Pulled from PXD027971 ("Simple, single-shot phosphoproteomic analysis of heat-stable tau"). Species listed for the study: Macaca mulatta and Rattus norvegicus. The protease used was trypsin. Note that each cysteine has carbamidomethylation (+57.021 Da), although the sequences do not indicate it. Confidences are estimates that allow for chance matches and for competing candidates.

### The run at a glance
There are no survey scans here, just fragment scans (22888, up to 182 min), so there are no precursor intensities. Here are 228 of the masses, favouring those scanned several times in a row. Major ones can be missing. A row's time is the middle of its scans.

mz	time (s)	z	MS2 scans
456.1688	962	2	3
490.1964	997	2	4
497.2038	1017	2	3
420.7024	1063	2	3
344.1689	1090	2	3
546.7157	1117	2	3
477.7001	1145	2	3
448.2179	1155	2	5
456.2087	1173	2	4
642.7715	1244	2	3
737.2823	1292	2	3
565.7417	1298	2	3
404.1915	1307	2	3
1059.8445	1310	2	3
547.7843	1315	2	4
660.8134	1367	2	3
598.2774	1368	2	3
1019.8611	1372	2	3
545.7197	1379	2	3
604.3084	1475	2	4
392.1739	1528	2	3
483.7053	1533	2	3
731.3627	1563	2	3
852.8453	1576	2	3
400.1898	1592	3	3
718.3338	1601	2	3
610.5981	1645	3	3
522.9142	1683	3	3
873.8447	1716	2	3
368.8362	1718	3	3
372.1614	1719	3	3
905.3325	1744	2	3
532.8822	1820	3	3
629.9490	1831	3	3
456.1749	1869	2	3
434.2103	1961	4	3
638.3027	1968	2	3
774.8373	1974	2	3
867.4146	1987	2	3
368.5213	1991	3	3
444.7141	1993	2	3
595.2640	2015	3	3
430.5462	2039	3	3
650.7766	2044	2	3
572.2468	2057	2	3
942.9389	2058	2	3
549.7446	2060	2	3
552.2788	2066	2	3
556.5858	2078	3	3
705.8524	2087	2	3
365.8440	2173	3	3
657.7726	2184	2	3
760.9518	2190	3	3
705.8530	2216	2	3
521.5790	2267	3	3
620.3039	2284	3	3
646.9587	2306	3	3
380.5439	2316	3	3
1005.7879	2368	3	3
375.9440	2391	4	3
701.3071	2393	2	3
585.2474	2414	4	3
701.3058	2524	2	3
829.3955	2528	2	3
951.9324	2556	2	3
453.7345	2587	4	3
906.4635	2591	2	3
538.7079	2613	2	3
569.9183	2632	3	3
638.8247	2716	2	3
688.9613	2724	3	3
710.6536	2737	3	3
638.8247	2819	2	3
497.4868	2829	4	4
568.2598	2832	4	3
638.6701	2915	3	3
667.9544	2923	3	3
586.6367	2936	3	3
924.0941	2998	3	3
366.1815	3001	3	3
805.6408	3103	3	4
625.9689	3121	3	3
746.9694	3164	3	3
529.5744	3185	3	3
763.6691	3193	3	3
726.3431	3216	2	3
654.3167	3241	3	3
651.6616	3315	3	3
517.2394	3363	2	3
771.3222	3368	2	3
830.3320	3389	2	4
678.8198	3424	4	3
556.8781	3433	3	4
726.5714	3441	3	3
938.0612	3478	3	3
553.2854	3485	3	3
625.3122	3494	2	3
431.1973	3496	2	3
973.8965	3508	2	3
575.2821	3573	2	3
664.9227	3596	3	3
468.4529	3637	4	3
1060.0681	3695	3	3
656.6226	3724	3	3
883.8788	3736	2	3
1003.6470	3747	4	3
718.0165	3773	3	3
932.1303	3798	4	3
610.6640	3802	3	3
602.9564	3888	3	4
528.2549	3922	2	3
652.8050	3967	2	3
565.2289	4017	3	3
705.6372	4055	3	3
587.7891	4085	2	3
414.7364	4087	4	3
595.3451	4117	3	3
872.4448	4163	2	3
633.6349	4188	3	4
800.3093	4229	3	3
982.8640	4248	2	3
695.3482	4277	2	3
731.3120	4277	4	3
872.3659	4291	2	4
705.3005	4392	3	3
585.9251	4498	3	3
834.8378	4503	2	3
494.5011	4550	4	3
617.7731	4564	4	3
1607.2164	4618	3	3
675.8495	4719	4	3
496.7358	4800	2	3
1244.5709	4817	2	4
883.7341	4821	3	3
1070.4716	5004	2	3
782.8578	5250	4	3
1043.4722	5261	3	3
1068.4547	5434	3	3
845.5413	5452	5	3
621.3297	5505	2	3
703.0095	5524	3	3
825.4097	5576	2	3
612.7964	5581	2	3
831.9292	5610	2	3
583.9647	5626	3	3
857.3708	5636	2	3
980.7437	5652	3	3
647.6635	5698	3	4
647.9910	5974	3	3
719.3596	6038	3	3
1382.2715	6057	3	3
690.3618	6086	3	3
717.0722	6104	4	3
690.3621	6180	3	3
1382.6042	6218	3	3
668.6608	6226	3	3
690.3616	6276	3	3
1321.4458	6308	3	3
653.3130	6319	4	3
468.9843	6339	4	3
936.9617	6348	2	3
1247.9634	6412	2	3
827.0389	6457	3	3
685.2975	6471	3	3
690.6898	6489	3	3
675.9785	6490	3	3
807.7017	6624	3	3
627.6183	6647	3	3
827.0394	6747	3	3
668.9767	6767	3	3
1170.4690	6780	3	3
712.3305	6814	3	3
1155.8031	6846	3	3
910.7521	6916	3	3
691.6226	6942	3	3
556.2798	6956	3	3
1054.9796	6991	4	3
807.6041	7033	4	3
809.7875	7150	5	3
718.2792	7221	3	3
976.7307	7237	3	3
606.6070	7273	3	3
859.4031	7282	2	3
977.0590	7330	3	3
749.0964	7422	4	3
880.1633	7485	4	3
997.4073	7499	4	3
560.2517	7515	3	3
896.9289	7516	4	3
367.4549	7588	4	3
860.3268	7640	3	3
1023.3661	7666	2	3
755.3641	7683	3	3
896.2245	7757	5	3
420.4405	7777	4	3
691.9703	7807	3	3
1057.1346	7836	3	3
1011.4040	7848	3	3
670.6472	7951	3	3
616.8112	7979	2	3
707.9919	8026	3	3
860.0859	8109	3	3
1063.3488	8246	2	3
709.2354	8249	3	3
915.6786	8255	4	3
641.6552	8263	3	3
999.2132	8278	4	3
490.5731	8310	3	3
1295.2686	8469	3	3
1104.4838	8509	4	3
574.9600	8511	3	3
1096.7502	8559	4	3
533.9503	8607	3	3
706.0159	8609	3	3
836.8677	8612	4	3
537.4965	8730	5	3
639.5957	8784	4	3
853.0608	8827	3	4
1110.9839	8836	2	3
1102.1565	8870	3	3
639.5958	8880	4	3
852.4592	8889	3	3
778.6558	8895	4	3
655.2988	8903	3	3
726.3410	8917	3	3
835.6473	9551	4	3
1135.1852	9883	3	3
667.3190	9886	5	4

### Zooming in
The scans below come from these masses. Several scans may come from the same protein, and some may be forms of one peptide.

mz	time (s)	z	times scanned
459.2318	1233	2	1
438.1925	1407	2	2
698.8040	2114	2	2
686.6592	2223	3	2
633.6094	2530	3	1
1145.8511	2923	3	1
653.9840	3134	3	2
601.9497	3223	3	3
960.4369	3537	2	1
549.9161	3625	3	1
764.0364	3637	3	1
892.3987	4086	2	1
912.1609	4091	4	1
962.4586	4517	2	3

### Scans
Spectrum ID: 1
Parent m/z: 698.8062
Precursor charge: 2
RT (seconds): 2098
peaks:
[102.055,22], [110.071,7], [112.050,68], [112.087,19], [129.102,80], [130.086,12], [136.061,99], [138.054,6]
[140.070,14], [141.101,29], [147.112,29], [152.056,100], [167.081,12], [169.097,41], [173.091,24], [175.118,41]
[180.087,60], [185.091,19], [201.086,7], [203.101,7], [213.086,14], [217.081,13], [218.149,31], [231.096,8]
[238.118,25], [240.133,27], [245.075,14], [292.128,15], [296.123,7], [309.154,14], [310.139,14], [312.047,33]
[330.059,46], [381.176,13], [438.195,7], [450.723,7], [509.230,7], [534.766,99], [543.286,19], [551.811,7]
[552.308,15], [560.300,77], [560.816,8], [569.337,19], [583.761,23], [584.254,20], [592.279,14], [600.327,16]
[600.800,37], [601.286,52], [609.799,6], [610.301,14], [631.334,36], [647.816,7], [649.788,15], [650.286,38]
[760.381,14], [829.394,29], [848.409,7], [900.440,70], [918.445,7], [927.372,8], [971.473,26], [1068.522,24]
Rank 1: ETPAAS[Phospho]EAPSSAAK
Est. probability: 99%
Other contenders: none
Source protein: Brain acid soluble protein 1 (Basp1, Q05175, Rattus norvegicus)
Labelled peaks:
* 102.055 = a_1
* 129.102 = y_1-H2O
* 130.086 = y_1-NH3
* 147.112 = y_1
* 203.101 = a_2
* 213.086 = b_2-H2O
* 218.149 = y_2
* 231.096 = b_2
* 240.133 = int PAA
* 310.139 = b_3-H2O
* 381.176 = b_4-H2O
* 450.723 = y_10-H3PO4^2
* 534.766 = y_12-H3PO4^2
* 560.300 = y_6
* 583.761 = y_12^2
* 631.334 = y_7
* 760.381 = y_8
* 829.394 = y_9-H3PO4
* 900.440 = y_10-H3PO4
* 927.372 = y_9
* 971.473 = y_11-H3PO4
* 1068.522 = y_12-H3PO4

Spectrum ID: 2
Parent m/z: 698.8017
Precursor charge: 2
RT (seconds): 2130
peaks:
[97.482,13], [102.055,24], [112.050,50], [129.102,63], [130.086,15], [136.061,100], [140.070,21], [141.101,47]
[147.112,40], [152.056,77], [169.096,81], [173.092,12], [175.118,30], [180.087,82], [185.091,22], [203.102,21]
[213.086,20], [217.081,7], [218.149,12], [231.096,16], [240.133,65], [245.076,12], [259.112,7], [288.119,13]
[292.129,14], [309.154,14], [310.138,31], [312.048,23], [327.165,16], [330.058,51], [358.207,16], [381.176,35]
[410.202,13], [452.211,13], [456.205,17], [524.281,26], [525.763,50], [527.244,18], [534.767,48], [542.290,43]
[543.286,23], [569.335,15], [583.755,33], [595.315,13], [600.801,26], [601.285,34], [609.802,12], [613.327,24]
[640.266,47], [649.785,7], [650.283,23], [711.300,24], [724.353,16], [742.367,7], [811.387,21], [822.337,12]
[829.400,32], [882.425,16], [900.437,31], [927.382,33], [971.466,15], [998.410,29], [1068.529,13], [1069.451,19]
Same precursor as scan 1. A modification may sit on another residue here, which would move the fragments between the two sites. The peaks in common include that scan's b_2, y_1, y_2, y_9 and y_12^2.
Rank 1: ETPAASEAPSS[Phospho]AAK
Est. probability: 85%
Other contenders: ETPAASEAPS[Phospho]SAAK, 15%
The peaks do not settle the modification site.
Source protein: Brain acid soluble protein 1 (Basp1, Q05175, Rattus norvegicus)
Labelled peaks, assuming the first:
* 102.055 = a_1
* 129.102 = y_1-H2O
* 130.086 = y_1-NH3
* 147.112 = y_1
* 203.102 = a_2
* 213.086 = b_2-H2O
* 218.149 = y_2
* 231.096 = b_2
* 240.133 = int PAA
* 288.119 = int ASE
* 310.138 = b_3-H2O
* 327.165 = int PAAS
* 358.207 = y_4-H3PO4
* 381.176 = b_4-H2O
* 452.211 = b_5-H2O
* 456.205 = int PAASE
* 527.244 = int PAASEA
* 534.767 = y_12-H3PO4^2
* 542.290 = y_6-H3PO4
* 583.755 = y_12^2
* 613.327 = y_7-H3PO4
* 640.266 = y_6
* 711.300 = y_7
* 742.367 = y_8-H3PO4
* 822.337 = y_8-H2O
* 829.400 = y_9-H3PO4
* 900.437 = y_10-H3PO4
* 927.382 = y_9
* 971.466 = y_11-H3PO4
* 998.410 = y_10
* 1068.529 = y_12-H3PO4
* 1069.451 = y_11

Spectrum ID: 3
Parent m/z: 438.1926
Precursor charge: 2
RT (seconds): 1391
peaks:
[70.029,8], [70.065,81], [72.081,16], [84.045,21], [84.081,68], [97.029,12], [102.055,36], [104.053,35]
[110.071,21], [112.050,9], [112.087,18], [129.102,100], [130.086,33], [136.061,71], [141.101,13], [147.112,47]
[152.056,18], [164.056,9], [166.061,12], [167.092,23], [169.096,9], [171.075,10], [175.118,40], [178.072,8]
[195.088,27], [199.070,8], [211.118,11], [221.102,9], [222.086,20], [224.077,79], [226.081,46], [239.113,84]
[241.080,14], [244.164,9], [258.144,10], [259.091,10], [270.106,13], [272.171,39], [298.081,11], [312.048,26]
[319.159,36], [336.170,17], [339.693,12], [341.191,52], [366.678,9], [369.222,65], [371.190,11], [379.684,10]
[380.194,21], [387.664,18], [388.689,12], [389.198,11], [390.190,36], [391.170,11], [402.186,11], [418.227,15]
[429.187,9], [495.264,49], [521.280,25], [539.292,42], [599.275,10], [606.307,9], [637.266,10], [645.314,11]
Rank 1: THTS[Phospho]PPR
Est. probability: 70%
Other contenders: THT[Phospho]SPPR, 25%
The peaks do not settle the modification site.
Source protein: Hepatic and glial cell adhesion molecule (HEPACAM, H9ERB4, Macaca mulatta)
Labelled peaks, assuming the first:
* 70.065 = immonium P
* 110.071 = immonium H
* 112.087 = immonium R-NH3
* 175.118 = y_1
* 211.118 = a_2
* 221.102 = b_2-H2O
* 239.113 = b_2
* 272.171 = y_2
* 369.222 = y_3
* 387.664 = y_6^2
* 389.198 = parent-H3PO4^2
* 429.187 = parent-H2O^2
* 539.292 = y_5-H3PO4
* 637.266 = y_5

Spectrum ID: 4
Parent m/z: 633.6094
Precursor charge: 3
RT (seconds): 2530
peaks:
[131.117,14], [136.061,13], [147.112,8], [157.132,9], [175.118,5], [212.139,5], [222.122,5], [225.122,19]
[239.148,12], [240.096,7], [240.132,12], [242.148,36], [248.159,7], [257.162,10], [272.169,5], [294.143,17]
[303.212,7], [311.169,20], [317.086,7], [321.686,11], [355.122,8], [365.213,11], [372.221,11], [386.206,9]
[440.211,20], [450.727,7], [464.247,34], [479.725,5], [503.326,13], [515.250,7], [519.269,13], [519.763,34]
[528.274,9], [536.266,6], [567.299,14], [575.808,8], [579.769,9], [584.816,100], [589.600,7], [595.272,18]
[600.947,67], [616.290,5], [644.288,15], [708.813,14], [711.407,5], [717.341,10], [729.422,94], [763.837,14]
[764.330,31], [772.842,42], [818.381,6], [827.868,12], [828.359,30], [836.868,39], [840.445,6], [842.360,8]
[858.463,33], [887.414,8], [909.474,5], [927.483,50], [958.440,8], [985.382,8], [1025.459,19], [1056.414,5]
Rank 1: no reliable match

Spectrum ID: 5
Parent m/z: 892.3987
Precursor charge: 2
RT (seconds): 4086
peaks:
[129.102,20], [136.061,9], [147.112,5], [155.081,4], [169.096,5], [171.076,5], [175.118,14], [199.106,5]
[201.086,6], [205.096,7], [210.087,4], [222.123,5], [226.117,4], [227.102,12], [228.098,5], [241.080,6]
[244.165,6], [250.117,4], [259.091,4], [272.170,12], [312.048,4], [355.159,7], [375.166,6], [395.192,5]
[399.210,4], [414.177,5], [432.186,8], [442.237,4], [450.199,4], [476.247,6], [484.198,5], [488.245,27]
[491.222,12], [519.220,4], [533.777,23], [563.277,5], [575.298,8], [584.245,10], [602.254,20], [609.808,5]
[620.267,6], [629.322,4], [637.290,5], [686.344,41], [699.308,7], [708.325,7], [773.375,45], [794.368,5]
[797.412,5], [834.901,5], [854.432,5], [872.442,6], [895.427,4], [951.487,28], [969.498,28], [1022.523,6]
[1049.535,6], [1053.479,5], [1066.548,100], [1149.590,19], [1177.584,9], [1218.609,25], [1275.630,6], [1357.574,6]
Rank 1: FGSTGST[Phospho]PPVSPTPSER
Est. probability: 98%
Other contenders: none
Source protein: Myocardin related transcription factor A (MRTFA, A0A1D5RFM7, Macaca mulatta)
Labelled peaks:
* 175.118 = y_1
* 199.106 = int PT
* 205.096 = b_2
* 375.166 = b_4-H2O
* 432.186 = b_5-H2O
* 450.199 = b_5
* 476.247 = y_9-H2O^2
* 488.245 = y_4
* 519.220 = b_6-H2O
* 533.777 = y_10^2
* 575.298 = y_11-H3PO4^2
* 620.267 = b_7-H3PO4
* 686.344 = y_6
* 773.375 = y_7
* 854.432 = y_8-H2O
* 872.442 = y_8
* 951.487 = y_9-H2O
* 969.498 = y_9
* 1066.548 = y_10
* 1149.590 = y_11-H3PO4

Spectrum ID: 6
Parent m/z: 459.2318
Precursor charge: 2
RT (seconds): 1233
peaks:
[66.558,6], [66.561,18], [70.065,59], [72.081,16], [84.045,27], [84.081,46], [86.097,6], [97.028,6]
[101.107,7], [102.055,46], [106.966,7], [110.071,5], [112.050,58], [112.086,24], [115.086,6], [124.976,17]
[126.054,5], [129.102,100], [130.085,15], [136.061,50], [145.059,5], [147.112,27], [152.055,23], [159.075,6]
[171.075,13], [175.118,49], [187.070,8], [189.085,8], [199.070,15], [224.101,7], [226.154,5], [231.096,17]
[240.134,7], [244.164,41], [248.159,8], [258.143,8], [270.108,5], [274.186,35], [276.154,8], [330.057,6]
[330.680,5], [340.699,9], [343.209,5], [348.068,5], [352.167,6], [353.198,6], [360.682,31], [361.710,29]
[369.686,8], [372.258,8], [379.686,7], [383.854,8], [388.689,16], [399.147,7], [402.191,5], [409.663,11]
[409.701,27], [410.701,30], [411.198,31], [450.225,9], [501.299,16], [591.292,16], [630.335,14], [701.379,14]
Rank 1: ESAEEKPK
Est. probability: 99%
Other contenders: none
Source protein: Brain acid soluble protein 1 (Basp1, Q05175, Rattus norvegicus)
Labelled peaks:
* 70.065 = immonium P
* 84.045 = immonium E-H2O
* 84.081 = immonium K-NH3
* 101.107 = immonium K
* 102.055 = a_1
* 129.102 = y_1-H2O
* 130.085 = y_1-NH3
* 147.112 = y_1
* 189.085 = a_2
* 199.070 = b_2-H2O
* 226.154 = y_2-H2O
* 244.164 = y_2
* 270.108 = b_3-H2O
* 372.258 = y_3
* 399.147 = b_4-H2O
* 450.225 = parent-H2O^2
* 501.299 = y_4
* 630.335 = y_5
* 701.379 = y_6

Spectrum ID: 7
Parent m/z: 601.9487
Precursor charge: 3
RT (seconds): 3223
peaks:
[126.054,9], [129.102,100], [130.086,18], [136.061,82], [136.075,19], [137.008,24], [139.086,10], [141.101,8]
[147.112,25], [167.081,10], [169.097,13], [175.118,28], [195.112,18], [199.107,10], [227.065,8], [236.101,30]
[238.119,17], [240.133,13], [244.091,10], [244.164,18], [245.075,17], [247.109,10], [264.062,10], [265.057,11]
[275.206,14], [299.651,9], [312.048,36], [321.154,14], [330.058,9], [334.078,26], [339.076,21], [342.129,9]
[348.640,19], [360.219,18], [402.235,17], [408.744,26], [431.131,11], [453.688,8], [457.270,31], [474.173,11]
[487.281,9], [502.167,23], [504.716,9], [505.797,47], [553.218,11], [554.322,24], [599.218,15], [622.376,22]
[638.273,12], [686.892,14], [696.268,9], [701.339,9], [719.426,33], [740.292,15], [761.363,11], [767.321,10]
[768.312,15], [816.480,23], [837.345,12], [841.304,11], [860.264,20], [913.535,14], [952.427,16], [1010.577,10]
Rank 1: S[Phospho]PS[Phospho]PAPPPPPPPPPRR
Est. probability: 99%
Other contenders: none
Source protein: Serine and arginine repetitive matrix 1 (Srrm1, F7FND9, Rattus norvegicus)
Labelled peaks:
* 167.081 = b_2-H3PO4
* 175.118 = y_1
* 265.057 = b_2
* 334.078 = b_3-H3PO4
* 360.219 = y_6^2
* 408.744 = y_7^2
* 431.131 = b_4-H3PO4
* 457.270 = y_8^2
* 502.167 = b_5-H3PO4
* 505.797 = y_9^2
* 554.322 = y_10^2
* 599.218 = b_6-H3PO4
* 622.376 = y_5
* 686.892 = y_13^2
* 696.268 = b_7-H3PO4
* 719.426 = y_6
* 816.480 = y_7
* 913.535 = y_8
* 1010.577 = y_9

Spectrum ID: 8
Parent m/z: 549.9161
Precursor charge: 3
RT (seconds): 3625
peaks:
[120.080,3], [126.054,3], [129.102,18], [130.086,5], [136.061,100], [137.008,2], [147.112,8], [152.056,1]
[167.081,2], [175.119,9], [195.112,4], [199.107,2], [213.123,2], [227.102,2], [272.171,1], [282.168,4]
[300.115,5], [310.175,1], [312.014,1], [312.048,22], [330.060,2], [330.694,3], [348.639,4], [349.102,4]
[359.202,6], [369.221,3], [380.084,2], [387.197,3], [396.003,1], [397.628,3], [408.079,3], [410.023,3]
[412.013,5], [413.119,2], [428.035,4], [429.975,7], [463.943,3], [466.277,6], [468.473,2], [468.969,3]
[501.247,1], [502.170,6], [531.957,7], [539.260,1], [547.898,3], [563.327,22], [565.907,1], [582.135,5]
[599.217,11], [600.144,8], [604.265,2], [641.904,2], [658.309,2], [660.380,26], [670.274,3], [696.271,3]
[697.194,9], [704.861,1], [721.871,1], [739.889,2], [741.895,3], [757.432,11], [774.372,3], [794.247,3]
Compared with scan 7, this peptide measures about 156.10 Da lighter. The peaks in common include scan 7's y_1. Shifted by that mass, divided by the ion's charge: that scan's y_5 to 466.277 (y_4 here), y_6 to 563.327 (y_5 here), y_6^2 to 282.168 (y_5^2 here), y_7 to 660.380 (y_6 here), y_7^2 to 330.694 (y_6^2 here).
Rank 1: S[Phospho]PS[Phospho]PAPPPPPPPPPR
Est. probability: 99%
Other contenders: none
Source protein: Serine and arginine repetitive matrix 1 (Srrm1, F7FND9, Rattus norvegicus)
Labelled peaks:
* 167.081 = b_2-H3PO4
* 175.119 = y_1
* 272.171 = y_2
* 282.168 = y_5^2
* 330.694 = y_6^2
* 369.221 = y_3
* 466.277 = y_4
* 502.170 = b_5-H3PO4
* 563.327 = y_5
* 582.135 = b_5-H2O
* 599.217 = b_6-H3PO4
* 600.144 = b_5
* 660.380 = y_6
* 696.271 = b_7-H3PO4
* 697.194 = b_6
* 757.432 = y_7
* 794.247 = b_7

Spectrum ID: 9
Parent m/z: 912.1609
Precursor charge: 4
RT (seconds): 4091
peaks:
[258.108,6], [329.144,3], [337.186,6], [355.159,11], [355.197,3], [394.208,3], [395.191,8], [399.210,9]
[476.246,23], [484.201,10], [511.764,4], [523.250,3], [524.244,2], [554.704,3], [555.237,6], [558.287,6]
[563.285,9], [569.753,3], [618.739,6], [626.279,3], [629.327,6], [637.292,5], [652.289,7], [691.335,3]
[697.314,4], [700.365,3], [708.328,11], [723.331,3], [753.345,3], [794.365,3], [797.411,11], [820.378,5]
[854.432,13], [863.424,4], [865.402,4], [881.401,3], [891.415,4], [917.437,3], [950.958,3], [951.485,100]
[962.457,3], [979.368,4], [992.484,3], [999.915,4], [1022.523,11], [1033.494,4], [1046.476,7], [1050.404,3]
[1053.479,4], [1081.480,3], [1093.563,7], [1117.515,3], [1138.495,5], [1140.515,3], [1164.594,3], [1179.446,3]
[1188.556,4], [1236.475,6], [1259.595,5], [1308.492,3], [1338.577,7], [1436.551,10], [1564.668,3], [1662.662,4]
Rank 1: AEPEKS[Phospho]EGAAEEQPEPAPAPEQEAAAPGPAAGGEAPK
Est. probability: 90%
Other contenders: none
Source protein: Brain acid soluble protein 1 (Basp1, Q05175, Rattus norvegicus)
Labelled peaks:
* 258.108 = int EQ
* 329.144 = int QEA
* 337.186 = int PAPA
* 355.159 = int EQP
* 355.197 = int PEK
* 394.208 = int PGPAA
* 395.191 = int PEPA
* 399.210 = y_9^2
* 476.246 = y_11^2
* 484.201 = int EEQP
* 511.764 = y_12^2
* 523.250 = int PAPEQ
* 555.237 = int PEQEA
* 558.287 = y_6
* 626.279 = int PEQEAA
* 629.327 = y_7
* 652.289 = int PAPEQE
* 700.365 = y_8
* 753.345 = b_7-H3PO4
* 797.411 = y_9
* 854.432 = y_10
* 881.401 = b_9-H3PO4
* 951.485 = y_11
* 979.368 = b_9
* 992.484 = y_22^2
* 999.915 = b_19^2
* 1022.523 = y_12
* 1050.404 = b_10
* 1081.480 = b_11-H3PO4
* 1093.563 = y_13
* 1164.594 = y_14
* 1179.446 = b_11
* 1308.492 = b_12
* 1338.577 = b_13-H3PO4
* 1436.551 = b_13
* 1564.668 = b_15-H3PO4

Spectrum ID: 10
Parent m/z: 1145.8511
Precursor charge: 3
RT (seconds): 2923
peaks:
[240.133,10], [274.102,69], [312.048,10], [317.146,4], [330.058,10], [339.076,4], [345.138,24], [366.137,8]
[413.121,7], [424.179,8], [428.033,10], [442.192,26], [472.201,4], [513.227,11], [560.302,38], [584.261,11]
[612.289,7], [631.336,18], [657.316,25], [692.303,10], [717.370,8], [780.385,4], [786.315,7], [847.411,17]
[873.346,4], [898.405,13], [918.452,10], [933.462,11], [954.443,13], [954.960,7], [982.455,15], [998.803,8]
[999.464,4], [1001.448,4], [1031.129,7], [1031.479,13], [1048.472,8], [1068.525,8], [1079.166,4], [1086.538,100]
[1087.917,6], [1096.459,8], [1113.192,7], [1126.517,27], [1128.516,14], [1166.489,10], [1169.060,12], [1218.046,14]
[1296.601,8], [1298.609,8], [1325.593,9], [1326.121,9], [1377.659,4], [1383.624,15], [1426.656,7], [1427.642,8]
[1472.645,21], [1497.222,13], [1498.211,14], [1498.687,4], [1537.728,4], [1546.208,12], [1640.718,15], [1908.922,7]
Rank 1: SDAAPAASDSKPSSAEPAPSSKET[Phospho]PAASEAPSSAAK
Est. probability: 70%
Other contenders: SDAAPAASDSKPSSAEPAPSS[Phospho]KETPAASEAPSSAAK, 10%; SDAAPAASDSKPSSAEPAPS[Phospho]SKETPAASEAPSSAAK, 5%
The peaks do not settle the modification site.
Source protein: a variant or close relative of Brain acid soluble protein 1 (Basp1, Q05175, Rattus norvegicus)
Labelled peaks, assuming the first:
* 240.133 = int AAP
* 274.102 = b_3
* 317.146 = a_4
* 345.138 = b_4
* 424.179 = b_5-H2O
* 442.192 = b_5
* 472.201 = int PSSAE
* 513.227 = b_6
* 560.302 = y_6
* 584.261 = b_7
* 631.336 = y_7
* 786.315 = b_9
* 847.411 = y_9
* 873.346 = b_10
* 898.405 = y_18^2
* 918.452 = y_10
* 933.462 = y_20-H3PO4^2
* 982.455 = y_20^2
* 1001.448 = b_11
* 1068.525 = y_12-H2O
* 1086.538 = y_12
* 1113.192 = parent-H3PO4^3
* 1126.517 = b_24-H3PO4^2
* 1166.489 = b_24-H2O^2
* 1169.060 = y_25-H3PO4^2
* 1218.046 = y_25^2
* 1298.609 = y_14-H3PO4
* 1325.593 = y_27^2
* 1377.659 = y_29-H3PO4^2
* 1426.656 = y_29^2
* 1472.645 = b_16
* 1497.222 = y_32-H3PO4^2
* 1546.208 = y_32^2
* 1640.718 = b_18

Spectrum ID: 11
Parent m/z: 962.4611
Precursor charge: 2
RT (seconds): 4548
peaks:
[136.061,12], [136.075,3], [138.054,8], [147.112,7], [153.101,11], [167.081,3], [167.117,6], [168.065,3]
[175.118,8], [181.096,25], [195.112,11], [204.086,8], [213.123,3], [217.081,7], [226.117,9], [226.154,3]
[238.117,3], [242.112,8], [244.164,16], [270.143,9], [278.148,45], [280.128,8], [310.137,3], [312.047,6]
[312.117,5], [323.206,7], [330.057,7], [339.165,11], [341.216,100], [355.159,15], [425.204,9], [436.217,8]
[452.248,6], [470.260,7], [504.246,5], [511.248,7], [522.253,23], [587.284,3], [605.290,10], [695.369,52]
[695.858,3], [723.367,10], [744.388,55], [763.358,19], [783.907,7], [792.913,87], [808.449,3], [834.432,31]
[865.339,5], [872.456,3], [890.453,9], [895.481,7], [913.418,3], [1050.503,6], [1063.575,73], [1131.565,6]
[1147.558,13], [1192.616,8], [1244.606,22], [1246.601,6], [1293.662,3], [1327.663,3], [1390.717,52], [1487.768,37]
Rank 1: SAT[Phospho]PPPTEPASLPQEPPK
Est. probability: 95%
Other contenders: S[Phospho]ATPPPTEPASLPQEPPK, 5%
The peaks do not settle the modification site.
Source protein: G3BP stress granule assembly factor 2 (G3bp2, A0ABK0L449, Rattus norvegicus)
Labelled peaks, assuming the first:
* 147.112 = y_1
* 167.117 = int PP-CO
* 195.112 = int PP
* 226.117 = int PQ
* 226.154 = y_2-H2O
* 242.112 = b_3-H3PO4
* 244.164 = y_2
* 323.206 = y_3-H2O
* 339.165 = b_4-H3PO4
* 341.216 = y_3
* 355.159 = int PQE
* 425.204 = int PPTE
* 436.217 = b_5-H3PO4
* 452.248 = y_4-H2O
* 470.260 = y_4
* 522.253 = int PPPTE
* 695.369 = y_6
* 695.858 = y_13^2
* 744.388 = y_14^2
* 763.358 = b_8-H3PO4
* 783.907 = y_15-H2O^2
* 792.913 = y_15^2
* 808.449 = y_7
* 834.432 = y_16-H3PO4^2
* 895.481 = y_8
* 1063.575 = y_10
* 1131.565 = b_12-H3PO4
* 1192.616 = y_11
* 1293.662 = y_12
* 1390.717 = y_13
* 1487.768 = y_14

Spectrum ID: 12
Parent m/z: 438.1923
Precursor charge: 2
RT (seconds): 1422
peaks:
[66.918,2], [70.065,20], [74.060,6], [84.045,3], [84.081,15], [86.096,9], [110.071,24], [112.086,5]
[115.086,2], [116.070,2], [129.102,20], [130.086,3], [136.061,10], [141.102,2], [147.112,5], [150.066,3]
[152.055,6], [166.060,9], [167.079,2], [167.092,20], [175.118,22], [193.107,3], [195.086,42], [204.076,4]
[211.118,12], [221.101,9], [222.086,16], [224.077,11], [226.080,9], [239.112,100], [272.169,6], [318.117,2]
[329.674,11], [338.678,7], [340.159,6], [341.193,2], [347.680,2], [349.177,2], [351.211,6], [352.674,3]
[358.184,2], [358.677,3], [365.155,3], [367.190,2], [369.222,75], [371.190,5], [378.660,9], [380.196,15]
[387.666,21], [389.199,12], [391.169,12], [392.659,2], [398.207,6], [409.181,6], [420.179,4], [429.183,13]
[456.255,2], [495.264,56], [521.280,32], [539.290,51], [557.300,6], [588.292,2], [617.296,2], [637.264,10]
Rank 1: THTS[Phospho]PPR
Est. probability: 90%
Other contenders: THT[Phospho]SPPR, 10%
The peaks do not settle the modification site.
Source protein: Hepatic and glial cell adhesion molecule (HEPACAM, H9ERB4, Macaca mulatta)
Labelled peaks, assuming the first:
* 70.065 = immonium P
* 74.060 = a_1
* 110.071 = immonium H
* 112.086 = immonium R-NH3
* 175.118 = y_1
* 211.118 = a_2
* 221.101 = b_2-H2O
* 239.112 = b_2
* 272.169 = y_2
* 338.678 = y_6-H3PO4^2
* 340.159 = b_3
* 351.211 = y_3-H2O
* 369.222 = y_3
* 378.660 = y_6-H2O^2
* 387.666 = y_6^2
* 389.199 = parent-H3PO4^2
* 409.181 = b_4-H3PO4
* 429.183 = parent-H2O^2
* 539.290 = y_5-H3PO4
* 637.264 = y_5

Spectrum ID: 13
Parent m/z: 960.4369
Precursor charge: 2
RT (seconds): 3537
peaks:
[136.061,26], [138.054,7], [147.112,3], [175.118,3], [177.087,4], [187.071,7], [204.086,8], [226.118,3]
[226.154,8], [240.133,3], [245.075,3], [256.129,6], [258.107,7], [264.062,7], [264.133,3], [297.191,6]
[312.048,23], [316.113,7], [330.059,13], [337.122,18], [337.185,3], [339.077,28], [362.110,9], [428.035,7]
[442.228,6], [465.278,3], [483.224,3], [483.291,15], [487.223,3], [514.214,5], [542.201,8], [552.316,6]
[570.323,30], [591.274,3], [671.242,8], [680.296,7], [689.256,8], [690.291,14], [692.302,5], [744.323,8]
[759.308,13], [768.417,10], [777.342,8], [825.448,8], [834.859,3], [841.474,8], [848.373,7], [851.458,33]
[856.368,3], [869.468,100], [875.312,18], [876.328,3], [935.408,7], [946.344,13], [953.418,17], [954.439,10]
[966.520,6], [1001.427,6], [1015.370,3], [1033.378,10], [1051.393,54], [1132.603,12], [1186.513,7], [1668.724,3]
Rank 1: KPASVSPTTPPS[Phospho]PTEGEAS
Est. probability: 98%
Other contenders: none
Source protein: Cytoplasmic dynein 1 light intermediate chain 1 (Dync1li1, Q9QXU8, Rattus norvegicus)
Labelled peaks:
* 177.087 = y_2
* 187.071 = int EG
* 226.154 = b_2
* 256.129 = int PAS
* 258.107 = int GEA
* 297.191 = b_3
* 316.113 = int EGE
* 362.110 = int PPS[Phospho]
* 442.228 = int PASVS
* 465.278 = b_5-H2O
* 483.291 = b_5
* 514.214 = int PTEGE
* 552.316 = b_6-H2O
* 570.323 = b_6
* 689.256 = int PPS[Phospho]PTE
* 690.291 = y_7
* 759.308 = y_8-H3PO4
* 768.417 = b_8
* 841.474 = a_9
* 851.458 = b_9-H2O
* 856.368 = y_9-H3PO4
* 869.468 = b_9
* 953.418 = y_10-H3PO4
* 966.520 = b_10
* 1033.378 = y_10-H2O
* 1051.393 = y_10
* 1132.603 = b_12-H3PO4

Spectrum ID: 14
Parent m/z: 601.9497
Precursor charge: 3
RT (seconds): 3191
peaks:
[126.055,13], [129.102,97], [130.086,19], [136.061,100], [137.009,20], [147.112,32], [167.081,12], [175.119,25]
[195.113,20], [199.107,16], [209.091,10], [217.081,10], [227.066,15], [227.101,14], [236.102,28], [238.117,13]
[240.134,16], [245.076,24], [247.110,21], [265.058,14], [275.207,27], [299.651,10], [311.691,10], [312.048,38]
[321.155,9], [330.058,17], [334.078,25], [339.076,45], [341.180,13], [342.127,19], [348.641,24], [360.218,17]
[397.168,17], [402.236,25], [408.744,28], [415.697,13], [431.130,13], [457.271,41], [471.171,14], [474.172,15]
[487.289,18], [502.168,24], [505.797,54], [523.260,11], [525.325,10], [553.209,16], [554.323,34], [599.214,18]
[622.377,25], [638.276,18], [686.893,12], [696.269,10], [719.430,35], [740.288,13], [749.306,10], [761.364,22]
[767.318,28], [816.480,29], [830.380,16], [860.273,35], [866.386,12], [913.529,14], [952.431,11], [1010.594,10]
The same precursor as scan 7. The peaks in common include that scan's y_7, y_7^2, y_8, y_8^2, y_9, y_9^2, y_10^2 and y_13^2.
Rank 1: S[Phospho]PS[Phospho]PAPPPPPPPPPRR
Est. probability: 99%
Other contenders: none
Source protein: Serine and arginine repetitive matrix 1 (Srrm1, F7FND9, Rattus norvegicus)
Labelled peaks:
* 167.081 = b_2-H3PO4
* 175.119 = y_1
* 265.058 = b_2
* 311.691 = y_5^2
* 334.078 = b_3-H3PO4
* 360.218 = y_6^2
* 408.744 = y_7^2
* 431.130 = b_4-H3PO4
* 457.271 = y_8^2
* 502.168 = b_5-H3PO4
* 505.797 = y_9^2
* 525.325 = y_4
* 554.323 = y_10^2
* 622.377 = y_5
* 686.893 = y_13^2
* 696.269 = b_7-H3PO4
* 719.430 = y_6
* 816.480 = y_7
* 913.529 = y_8
* 1010.594 = y_9

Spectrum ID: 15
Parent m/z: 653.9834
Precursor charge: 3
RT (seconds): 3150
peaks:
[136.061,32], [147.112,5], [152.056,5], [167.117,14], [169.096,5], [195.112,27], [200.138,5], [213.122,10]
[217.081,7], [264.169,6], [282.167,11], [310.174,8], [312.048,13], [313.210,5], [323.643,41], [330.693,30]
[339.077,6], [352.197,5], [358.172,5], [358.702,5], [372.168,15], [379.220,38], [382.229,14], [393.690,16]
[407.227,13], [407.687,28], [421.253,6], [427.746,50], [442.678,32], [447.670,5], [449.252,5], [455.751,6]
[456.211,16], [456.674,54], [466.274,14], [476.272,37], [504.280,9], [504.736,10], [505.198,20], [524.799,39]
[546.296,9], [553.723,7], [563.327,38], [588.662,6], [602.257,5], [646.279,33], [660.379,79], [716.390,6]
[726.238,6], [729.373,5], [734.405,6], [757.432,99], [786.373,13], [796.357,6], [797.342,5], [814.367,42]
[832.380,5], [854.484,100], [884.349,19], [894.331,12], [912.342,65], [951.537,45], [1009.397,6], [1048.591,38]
Compared with scan 8, this peptide measures about 312.20 Da heavier. Recurring here: that scan's y_4, y_5, y_5^2, y_6, y_6^2 and y_7. Shifted by that mass: scan 8's b_5 to 912.342 (b_7 here), b_6 to 1009.397 (b_8 here).
Rank 1: RRS[Phospho]PS[Phospho]PAPPPPPPPPPR
Est. probability: 99%
Other contenders: none
Source protein: Serine and arginine repetitive matrix 1 (Srrm1, F7FND9, Rattus norvegicus)
Labelled peaks:
* 167.117 = int PP-CO
* 169.096 = int PA
* 195.112 = int PP
* 282.167 = y_5^2
* 313.210 = b_2
* 323.643 = b_5-H3PO4^2
* 330.693 = y_6^2
* 352.197 = y_3-NH3
* 372.168 = b_6-H3PO4^2
* 379.220 = y_7^2
* 382.229 = b_3-H3PO4
* 407.687 = b_7-H3PO4^2
* 427.746 = y_8^2
* 447.670 = b_7-H2O^2
* 449.252 = y_4-NH3
* 456.211 = b_8-H3PO4^2
* 456.674 = b_7^2
* 466.274 = y_4
* 476.272 = y_9^2
* 504.736 = b_9-H3PO4^2
* 505.198 = b_8^2
* 524.799 = y_10^2
* 546.296 = y_5-NH3
* 553.723 = b_9^2
* 563.327 = y_5
* 602.257 = b_10^2
* 646.279 = b_5-H3PO4
* 660.379 = y_6
* 726.238 = b_5-H2O
* 757.432 = y_7
* 796.357 = b_14^2
* 814.367 = b_7-H3PO4
* 854.484 = y_8
* 884.349 = a_7
* 894.331 = b_7-H2O
* 912.342 = b_7
* 951.537 = y_9
* 1009.397 = b_8
* 1048.591 = y_10

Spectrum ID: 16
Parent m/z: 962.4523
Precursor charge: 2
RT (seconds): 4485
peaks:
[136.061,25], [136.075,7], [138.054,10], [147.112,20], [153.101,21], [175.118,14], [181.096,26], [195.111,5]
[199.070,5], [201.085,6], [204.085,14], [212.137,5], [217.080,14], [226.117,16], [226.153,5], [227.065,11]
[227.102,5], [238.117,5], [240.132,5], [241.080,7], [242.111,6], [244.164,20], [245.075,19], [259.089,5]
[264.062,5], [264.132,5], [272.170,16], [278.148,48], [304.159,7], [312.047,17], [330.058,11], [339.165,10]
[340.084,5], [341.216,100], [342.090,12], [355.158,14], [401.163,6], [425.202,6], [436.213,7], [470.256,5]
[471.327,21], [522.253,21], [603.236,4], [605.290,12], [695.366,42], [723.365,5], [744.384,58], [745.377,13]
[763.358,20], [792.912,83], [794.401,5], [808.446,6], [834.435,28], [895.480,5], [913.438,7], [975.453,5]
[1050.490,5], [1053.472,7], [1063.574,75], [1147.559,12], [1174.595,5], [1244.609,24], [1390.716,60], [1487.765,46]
Same precursor as scan 11. Recurring here: that scan's y_6, y_7, y_8, y_10, y_13, y_14, y_14^2 and y_15^2.
Rank 1: SAT[Phospho]PPPTEPASLPQEPPK
Est. probability: 60%
Other contenders: S[Phospho]ATPPPTEPASLPQEPPK, 30%
The peaks do not settle the modification site.
Source protein: G3BP stress granule assembly factor 2 (G3bp2, A0ABK0L449, Rattus norvegicus)
Labelled peaks, assuming the first:
* 147.112 = y_1
* 195.111 = int PP
* 226.117 = int PQ
* 226.153 = y_2-H2O
* 227.102 = int EP
* 242.111 = b_3-H3PO4
* 244.164 = y_2
* 339.165 = b_4-H3PO4
* 340.084 = b_3
* 341.216 = y_3
* 355.158 = int PQE
* 425.202 = int PPTE
* 436.213 = b_5-H3PO4
* 470.256 = y_4
* 522.253 = int PPPTE
* 695.366 = y_6
* 744.384 = y_14^2
* 763.358 = b_8-H3PO4
* 792.912 = y_15^2
* 808.446 = y_7
* 834.435 = y_16-H3PO4^2
* 895.480 = y_8
* 1063.574 = y_10
* 1174.595 = y_11-H2O
* 1390.716 = y_13
* 1487.765 = y_14

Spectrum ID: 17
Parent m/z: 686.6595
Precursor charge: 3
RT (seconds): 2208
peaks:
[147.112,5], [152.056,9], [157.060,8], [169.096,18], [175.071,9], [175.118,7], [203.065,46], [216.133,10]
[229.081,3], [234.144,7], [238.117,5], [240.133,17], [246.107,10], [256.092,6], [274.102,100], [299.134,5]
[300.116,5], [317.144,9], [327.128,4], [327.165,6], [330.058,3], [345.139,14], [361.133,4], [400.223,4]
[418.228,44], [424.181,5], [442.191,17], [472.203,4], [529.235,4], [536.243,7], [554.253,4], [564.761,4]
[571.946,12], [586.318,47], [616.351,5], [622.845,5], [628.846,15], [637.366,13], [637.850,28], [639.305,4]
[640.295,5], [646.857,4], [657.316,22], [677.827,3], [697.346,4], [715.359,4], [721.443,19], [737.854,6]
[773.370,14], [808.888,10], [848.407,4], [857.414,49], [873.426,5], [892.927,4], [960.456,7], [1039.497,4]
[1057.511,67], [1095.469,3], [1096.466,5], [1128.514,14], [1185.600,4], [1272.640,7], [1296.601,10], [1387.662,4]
Rank 1: SDAAPAASDSKPSSAEPAPSSK
Est. probability: 99%
Other contenders: none
Source protein: a variant or close relative of Brain acid soluble protein 1 (Basp1, Q05175, Rattus norvegicus)
Labelled peaks:
* 147.112 = y_1
* 169.096 = int AP
* 175.071 = a_2
* 203.065 = b_2
* 216.133 = y_2-H2O
* 234.144 = y_2
* 240.133 = int AAP
* 246.107 = a_3
* 256.092 = b_3-H2O
* 274.102 = b_3
* 317.144 = a_4
* 327.128 = b_4-H2O
* 327.165 = int PAAS
* 345.139 = b_4
* 361.133 = int ASDS
* 418.228 = y_4
* 424.181 = b_5-H2O
* 442.191 = b_5
* 472.203 = int PSSAE
* 586.318 = y_6
* 697.346 = y_7-H2O
* 715.359 = y_7
* 737.854 = y_15^2
* 773.370 = y_16^2
* 808.888 = y_17^2
* 848.407 = y_18-H2O^2
* 857.414 = y_18^2
* 873.426 = y_9
* 892.927 = y_19^2
* 960.456 = y_10
* 1039.497 = y_11-H2O
* 1057.511 = y_11
* 1185.600 = y_12
* 1272.640 = y_13
* 1387.662 = y_14

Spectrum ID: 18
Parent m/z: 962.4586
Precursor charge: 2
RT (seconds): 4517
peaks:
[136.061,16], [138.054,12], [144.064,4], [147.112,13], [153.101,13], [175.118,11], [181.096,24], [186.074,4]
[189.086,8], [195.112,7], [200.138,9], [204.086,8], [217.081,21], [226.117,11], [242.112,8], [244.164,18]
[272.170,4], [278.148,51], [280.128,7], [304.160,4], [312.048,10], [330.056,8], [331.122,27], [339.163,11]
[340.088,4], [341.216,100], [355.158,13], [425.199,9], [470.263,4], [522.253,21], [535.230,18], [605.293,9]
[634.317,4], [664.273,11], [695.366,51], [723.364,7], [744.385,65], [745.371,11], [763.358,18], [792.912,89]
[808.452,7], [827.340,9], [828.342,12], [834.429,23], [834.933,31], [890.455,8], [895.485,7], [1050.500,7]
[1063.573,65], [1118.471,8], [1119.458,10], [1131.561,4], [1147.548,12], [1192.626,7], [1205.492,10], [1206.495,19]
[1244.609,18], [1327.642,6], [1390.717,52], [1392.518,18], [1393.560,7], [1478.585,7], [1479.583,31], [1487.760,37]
Same precursor as scan 11. Shared peaks include scan 11's y_7, y_8, y_10, y_11, y_13, y_14, y_14^2 and y_15^2.
Rank 1: SAT[Phospho]PPPTEPASLPQEPPK
Est. probability: 75%
Other contenders: S[Phospho]ATPPPTEPASLPQEPPK, 25%
The peaks do not settle the modification site.
Source protein: G3BP stress granule assembly factor 2 (G3bp2, A0ABK0L449, Rattus norvegicus)
Labelled peaks, assuming the first:
* 147.112 = y_1
* 195.112 = int PP
* 226.117 = int PQ
* 242.112 = b_3-H3PO4
* 244.164 = y_2
* 339.163 = b_4-H3PO4
* 340.088 = b_3
* 341.216 = y_3
* 355.158 = int PQE
* 425.199 = int PPTE
* 470.263 = y_4
* 522.253 = int PPPTE
* 634.317 = b_7-H3PO4
* 695.366 = y_6
* 744.385 = y_14^2
* 763.358 = b_8-H3PO4
* 792.912 = y_15^2
* 808.452 = y_7
* 834.429 = y_16-H3PO4^2
* 834.933 = y_16-H3PO4^2 13C
* 895.485 = y_8
* 1063.573 = y_10
* 1131.561 = b_12-H3PO4
* 1192.626 = y_11
* 1390.717 = y_13
* 1487.760 = y_14

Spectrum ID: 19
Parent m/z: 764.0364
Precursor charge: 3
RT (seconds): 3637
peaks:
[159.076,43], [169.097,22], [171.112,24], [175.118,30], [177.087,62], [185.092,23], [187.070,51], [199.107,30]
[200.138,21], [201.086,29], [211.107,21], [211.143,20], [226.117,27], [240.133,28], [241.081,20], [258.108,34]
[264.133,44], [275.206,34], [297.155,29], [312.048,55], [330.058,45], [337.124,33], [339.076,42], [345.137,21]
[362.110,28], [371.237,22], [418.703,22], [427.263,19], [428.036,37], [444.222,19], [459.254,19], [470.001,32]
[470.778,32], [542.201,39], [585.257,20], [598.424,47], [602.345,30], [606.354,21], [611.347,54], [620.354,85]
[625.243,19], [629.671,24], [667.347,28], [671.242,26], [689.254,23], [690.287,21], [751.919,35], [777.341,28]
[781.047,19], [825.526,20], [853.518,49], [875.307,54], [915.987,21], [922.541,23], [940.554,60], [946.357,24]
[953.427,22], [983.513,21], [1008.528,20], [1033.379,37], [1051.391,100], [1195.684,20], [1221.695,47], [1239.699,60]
Compared with scan 13, this peptide measures about 370.23 Da heavier. Shared peaks include scan 13's y_2, y_7 and y_10. Moved by the same mass: scan 13's b_5 to 853.518 (b_8 here), b_6 to 940.554 (b_9 here), b_9 to 1239.699 (b_12 here).
Rank 1: ITRKPASVSPTTPPS[Phospho]PTEGEAS
Est. probability: 90%
Other contenders: none
Source protein: Cytoplasmic dynein 1 light intermediate chain 1 (Dync1li1, Q9QXU8, Rattus norvegicus)
Labelled peaks:
* 159.076 = y_2-H2O
* 177.087 = y_2
* 258.108 = int GEA
* 345.137 = y_4-H2O
* 362.110 = int PPS[Phospho]
* 371.237 = b_3
* 427.263 = b_8^2
* 470.778 = b_9^2
* 611.347 = b_12-H2O^2
* 620.354 = b_12^2
* 689.254 = int PPS[Phospho]PTE
* 690.287 = y_7
* 751.919 = b_15-H3PO4^2
* 825.526 = a_8
* 853.518 = b_8
* 922.541 = b_9-H2O
* 940.554 = b_9
* 953.427 = y_10-H3PO4
* 1008.528 = b_20-H3PO4^2
* 1033.379 = y_10-H2O
* 1051.391 = y_10
* 1221.695 = b_12-H2O
* 1239.699 = b_12

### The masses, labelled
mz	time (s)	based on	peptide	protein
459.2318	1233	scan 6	ESAEEKPK	Basp1
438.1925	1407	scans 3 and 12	THTS[Phospho]PPR (site uncertain)	HEPACAM
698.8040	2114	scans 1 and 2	ETPAAS[Phospho]EAPSSAAK	Basp1
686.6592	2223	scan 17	SDAAPAASDSKPSSAEPAPSSK	a variant or close relative of Basp1
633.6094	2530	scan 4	unlabelled	-
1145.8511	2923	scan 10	SDAAPAASDSKPSSAEPAPSSKET[Phospho]PAASEAPSSAAK (site uncertain)	a variant or close relative of Basp1
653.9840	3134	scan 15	RRS[Phospho]PS[Phospho]PAPPPPPPPPPR	Srrm1
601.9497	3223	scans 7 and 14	S[Phospho]PS[Phospho]PAPPPPPPPPPRR	Srrm1
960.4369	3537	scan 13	KPASVSPTTPPS[Phospho]PTEGEAS	Dync1li1
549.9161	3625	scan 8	S[Phospho]PS[Phospho]PAPPPPPPPPPR	Srrm1
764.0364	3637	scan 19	ITRKPASVSPTTPPS[Phospho]PTEGEAS	Dync1li1
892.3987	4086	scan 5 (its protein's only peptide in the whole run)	FGSTGST[Phospho]PPVSPTPSER	MRTFA (rests on one peptide)
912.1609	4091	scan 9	AEPEKS[Phospho]EGAAEEQPEPAPAPEQEAAAPGPAAGGEAPK	Basp1
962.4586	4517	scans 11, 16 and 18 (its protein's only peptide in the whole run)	SAT[Phospho]PPPTEPASLPQEPPK (site uncertain)	G3bp2 (rests on one peptide)

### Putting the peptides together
- Scans 1, 2, 6, 9, 10 and 17: 5 peptides of Brain acid soluble protein 1 (Basp1, Q05175, Rattus norvegicus) or of its close relatives.
- Scans 7, 8, 14 and 15: 3 peptides of Serine and arginine repetitive matrix 1 (Srrm1, F7FND9, Rattus norvegicus). These scans cover residues 570-587 of its 922 residues.
- Scans 13 and 19: 2 peptides of Cytoplasmic dynein 1 light intermediate chain 1 (Dync1li1, Q9QXU8, Rattus norvegicus). These scans cover residues 502-523 of its 523 residues.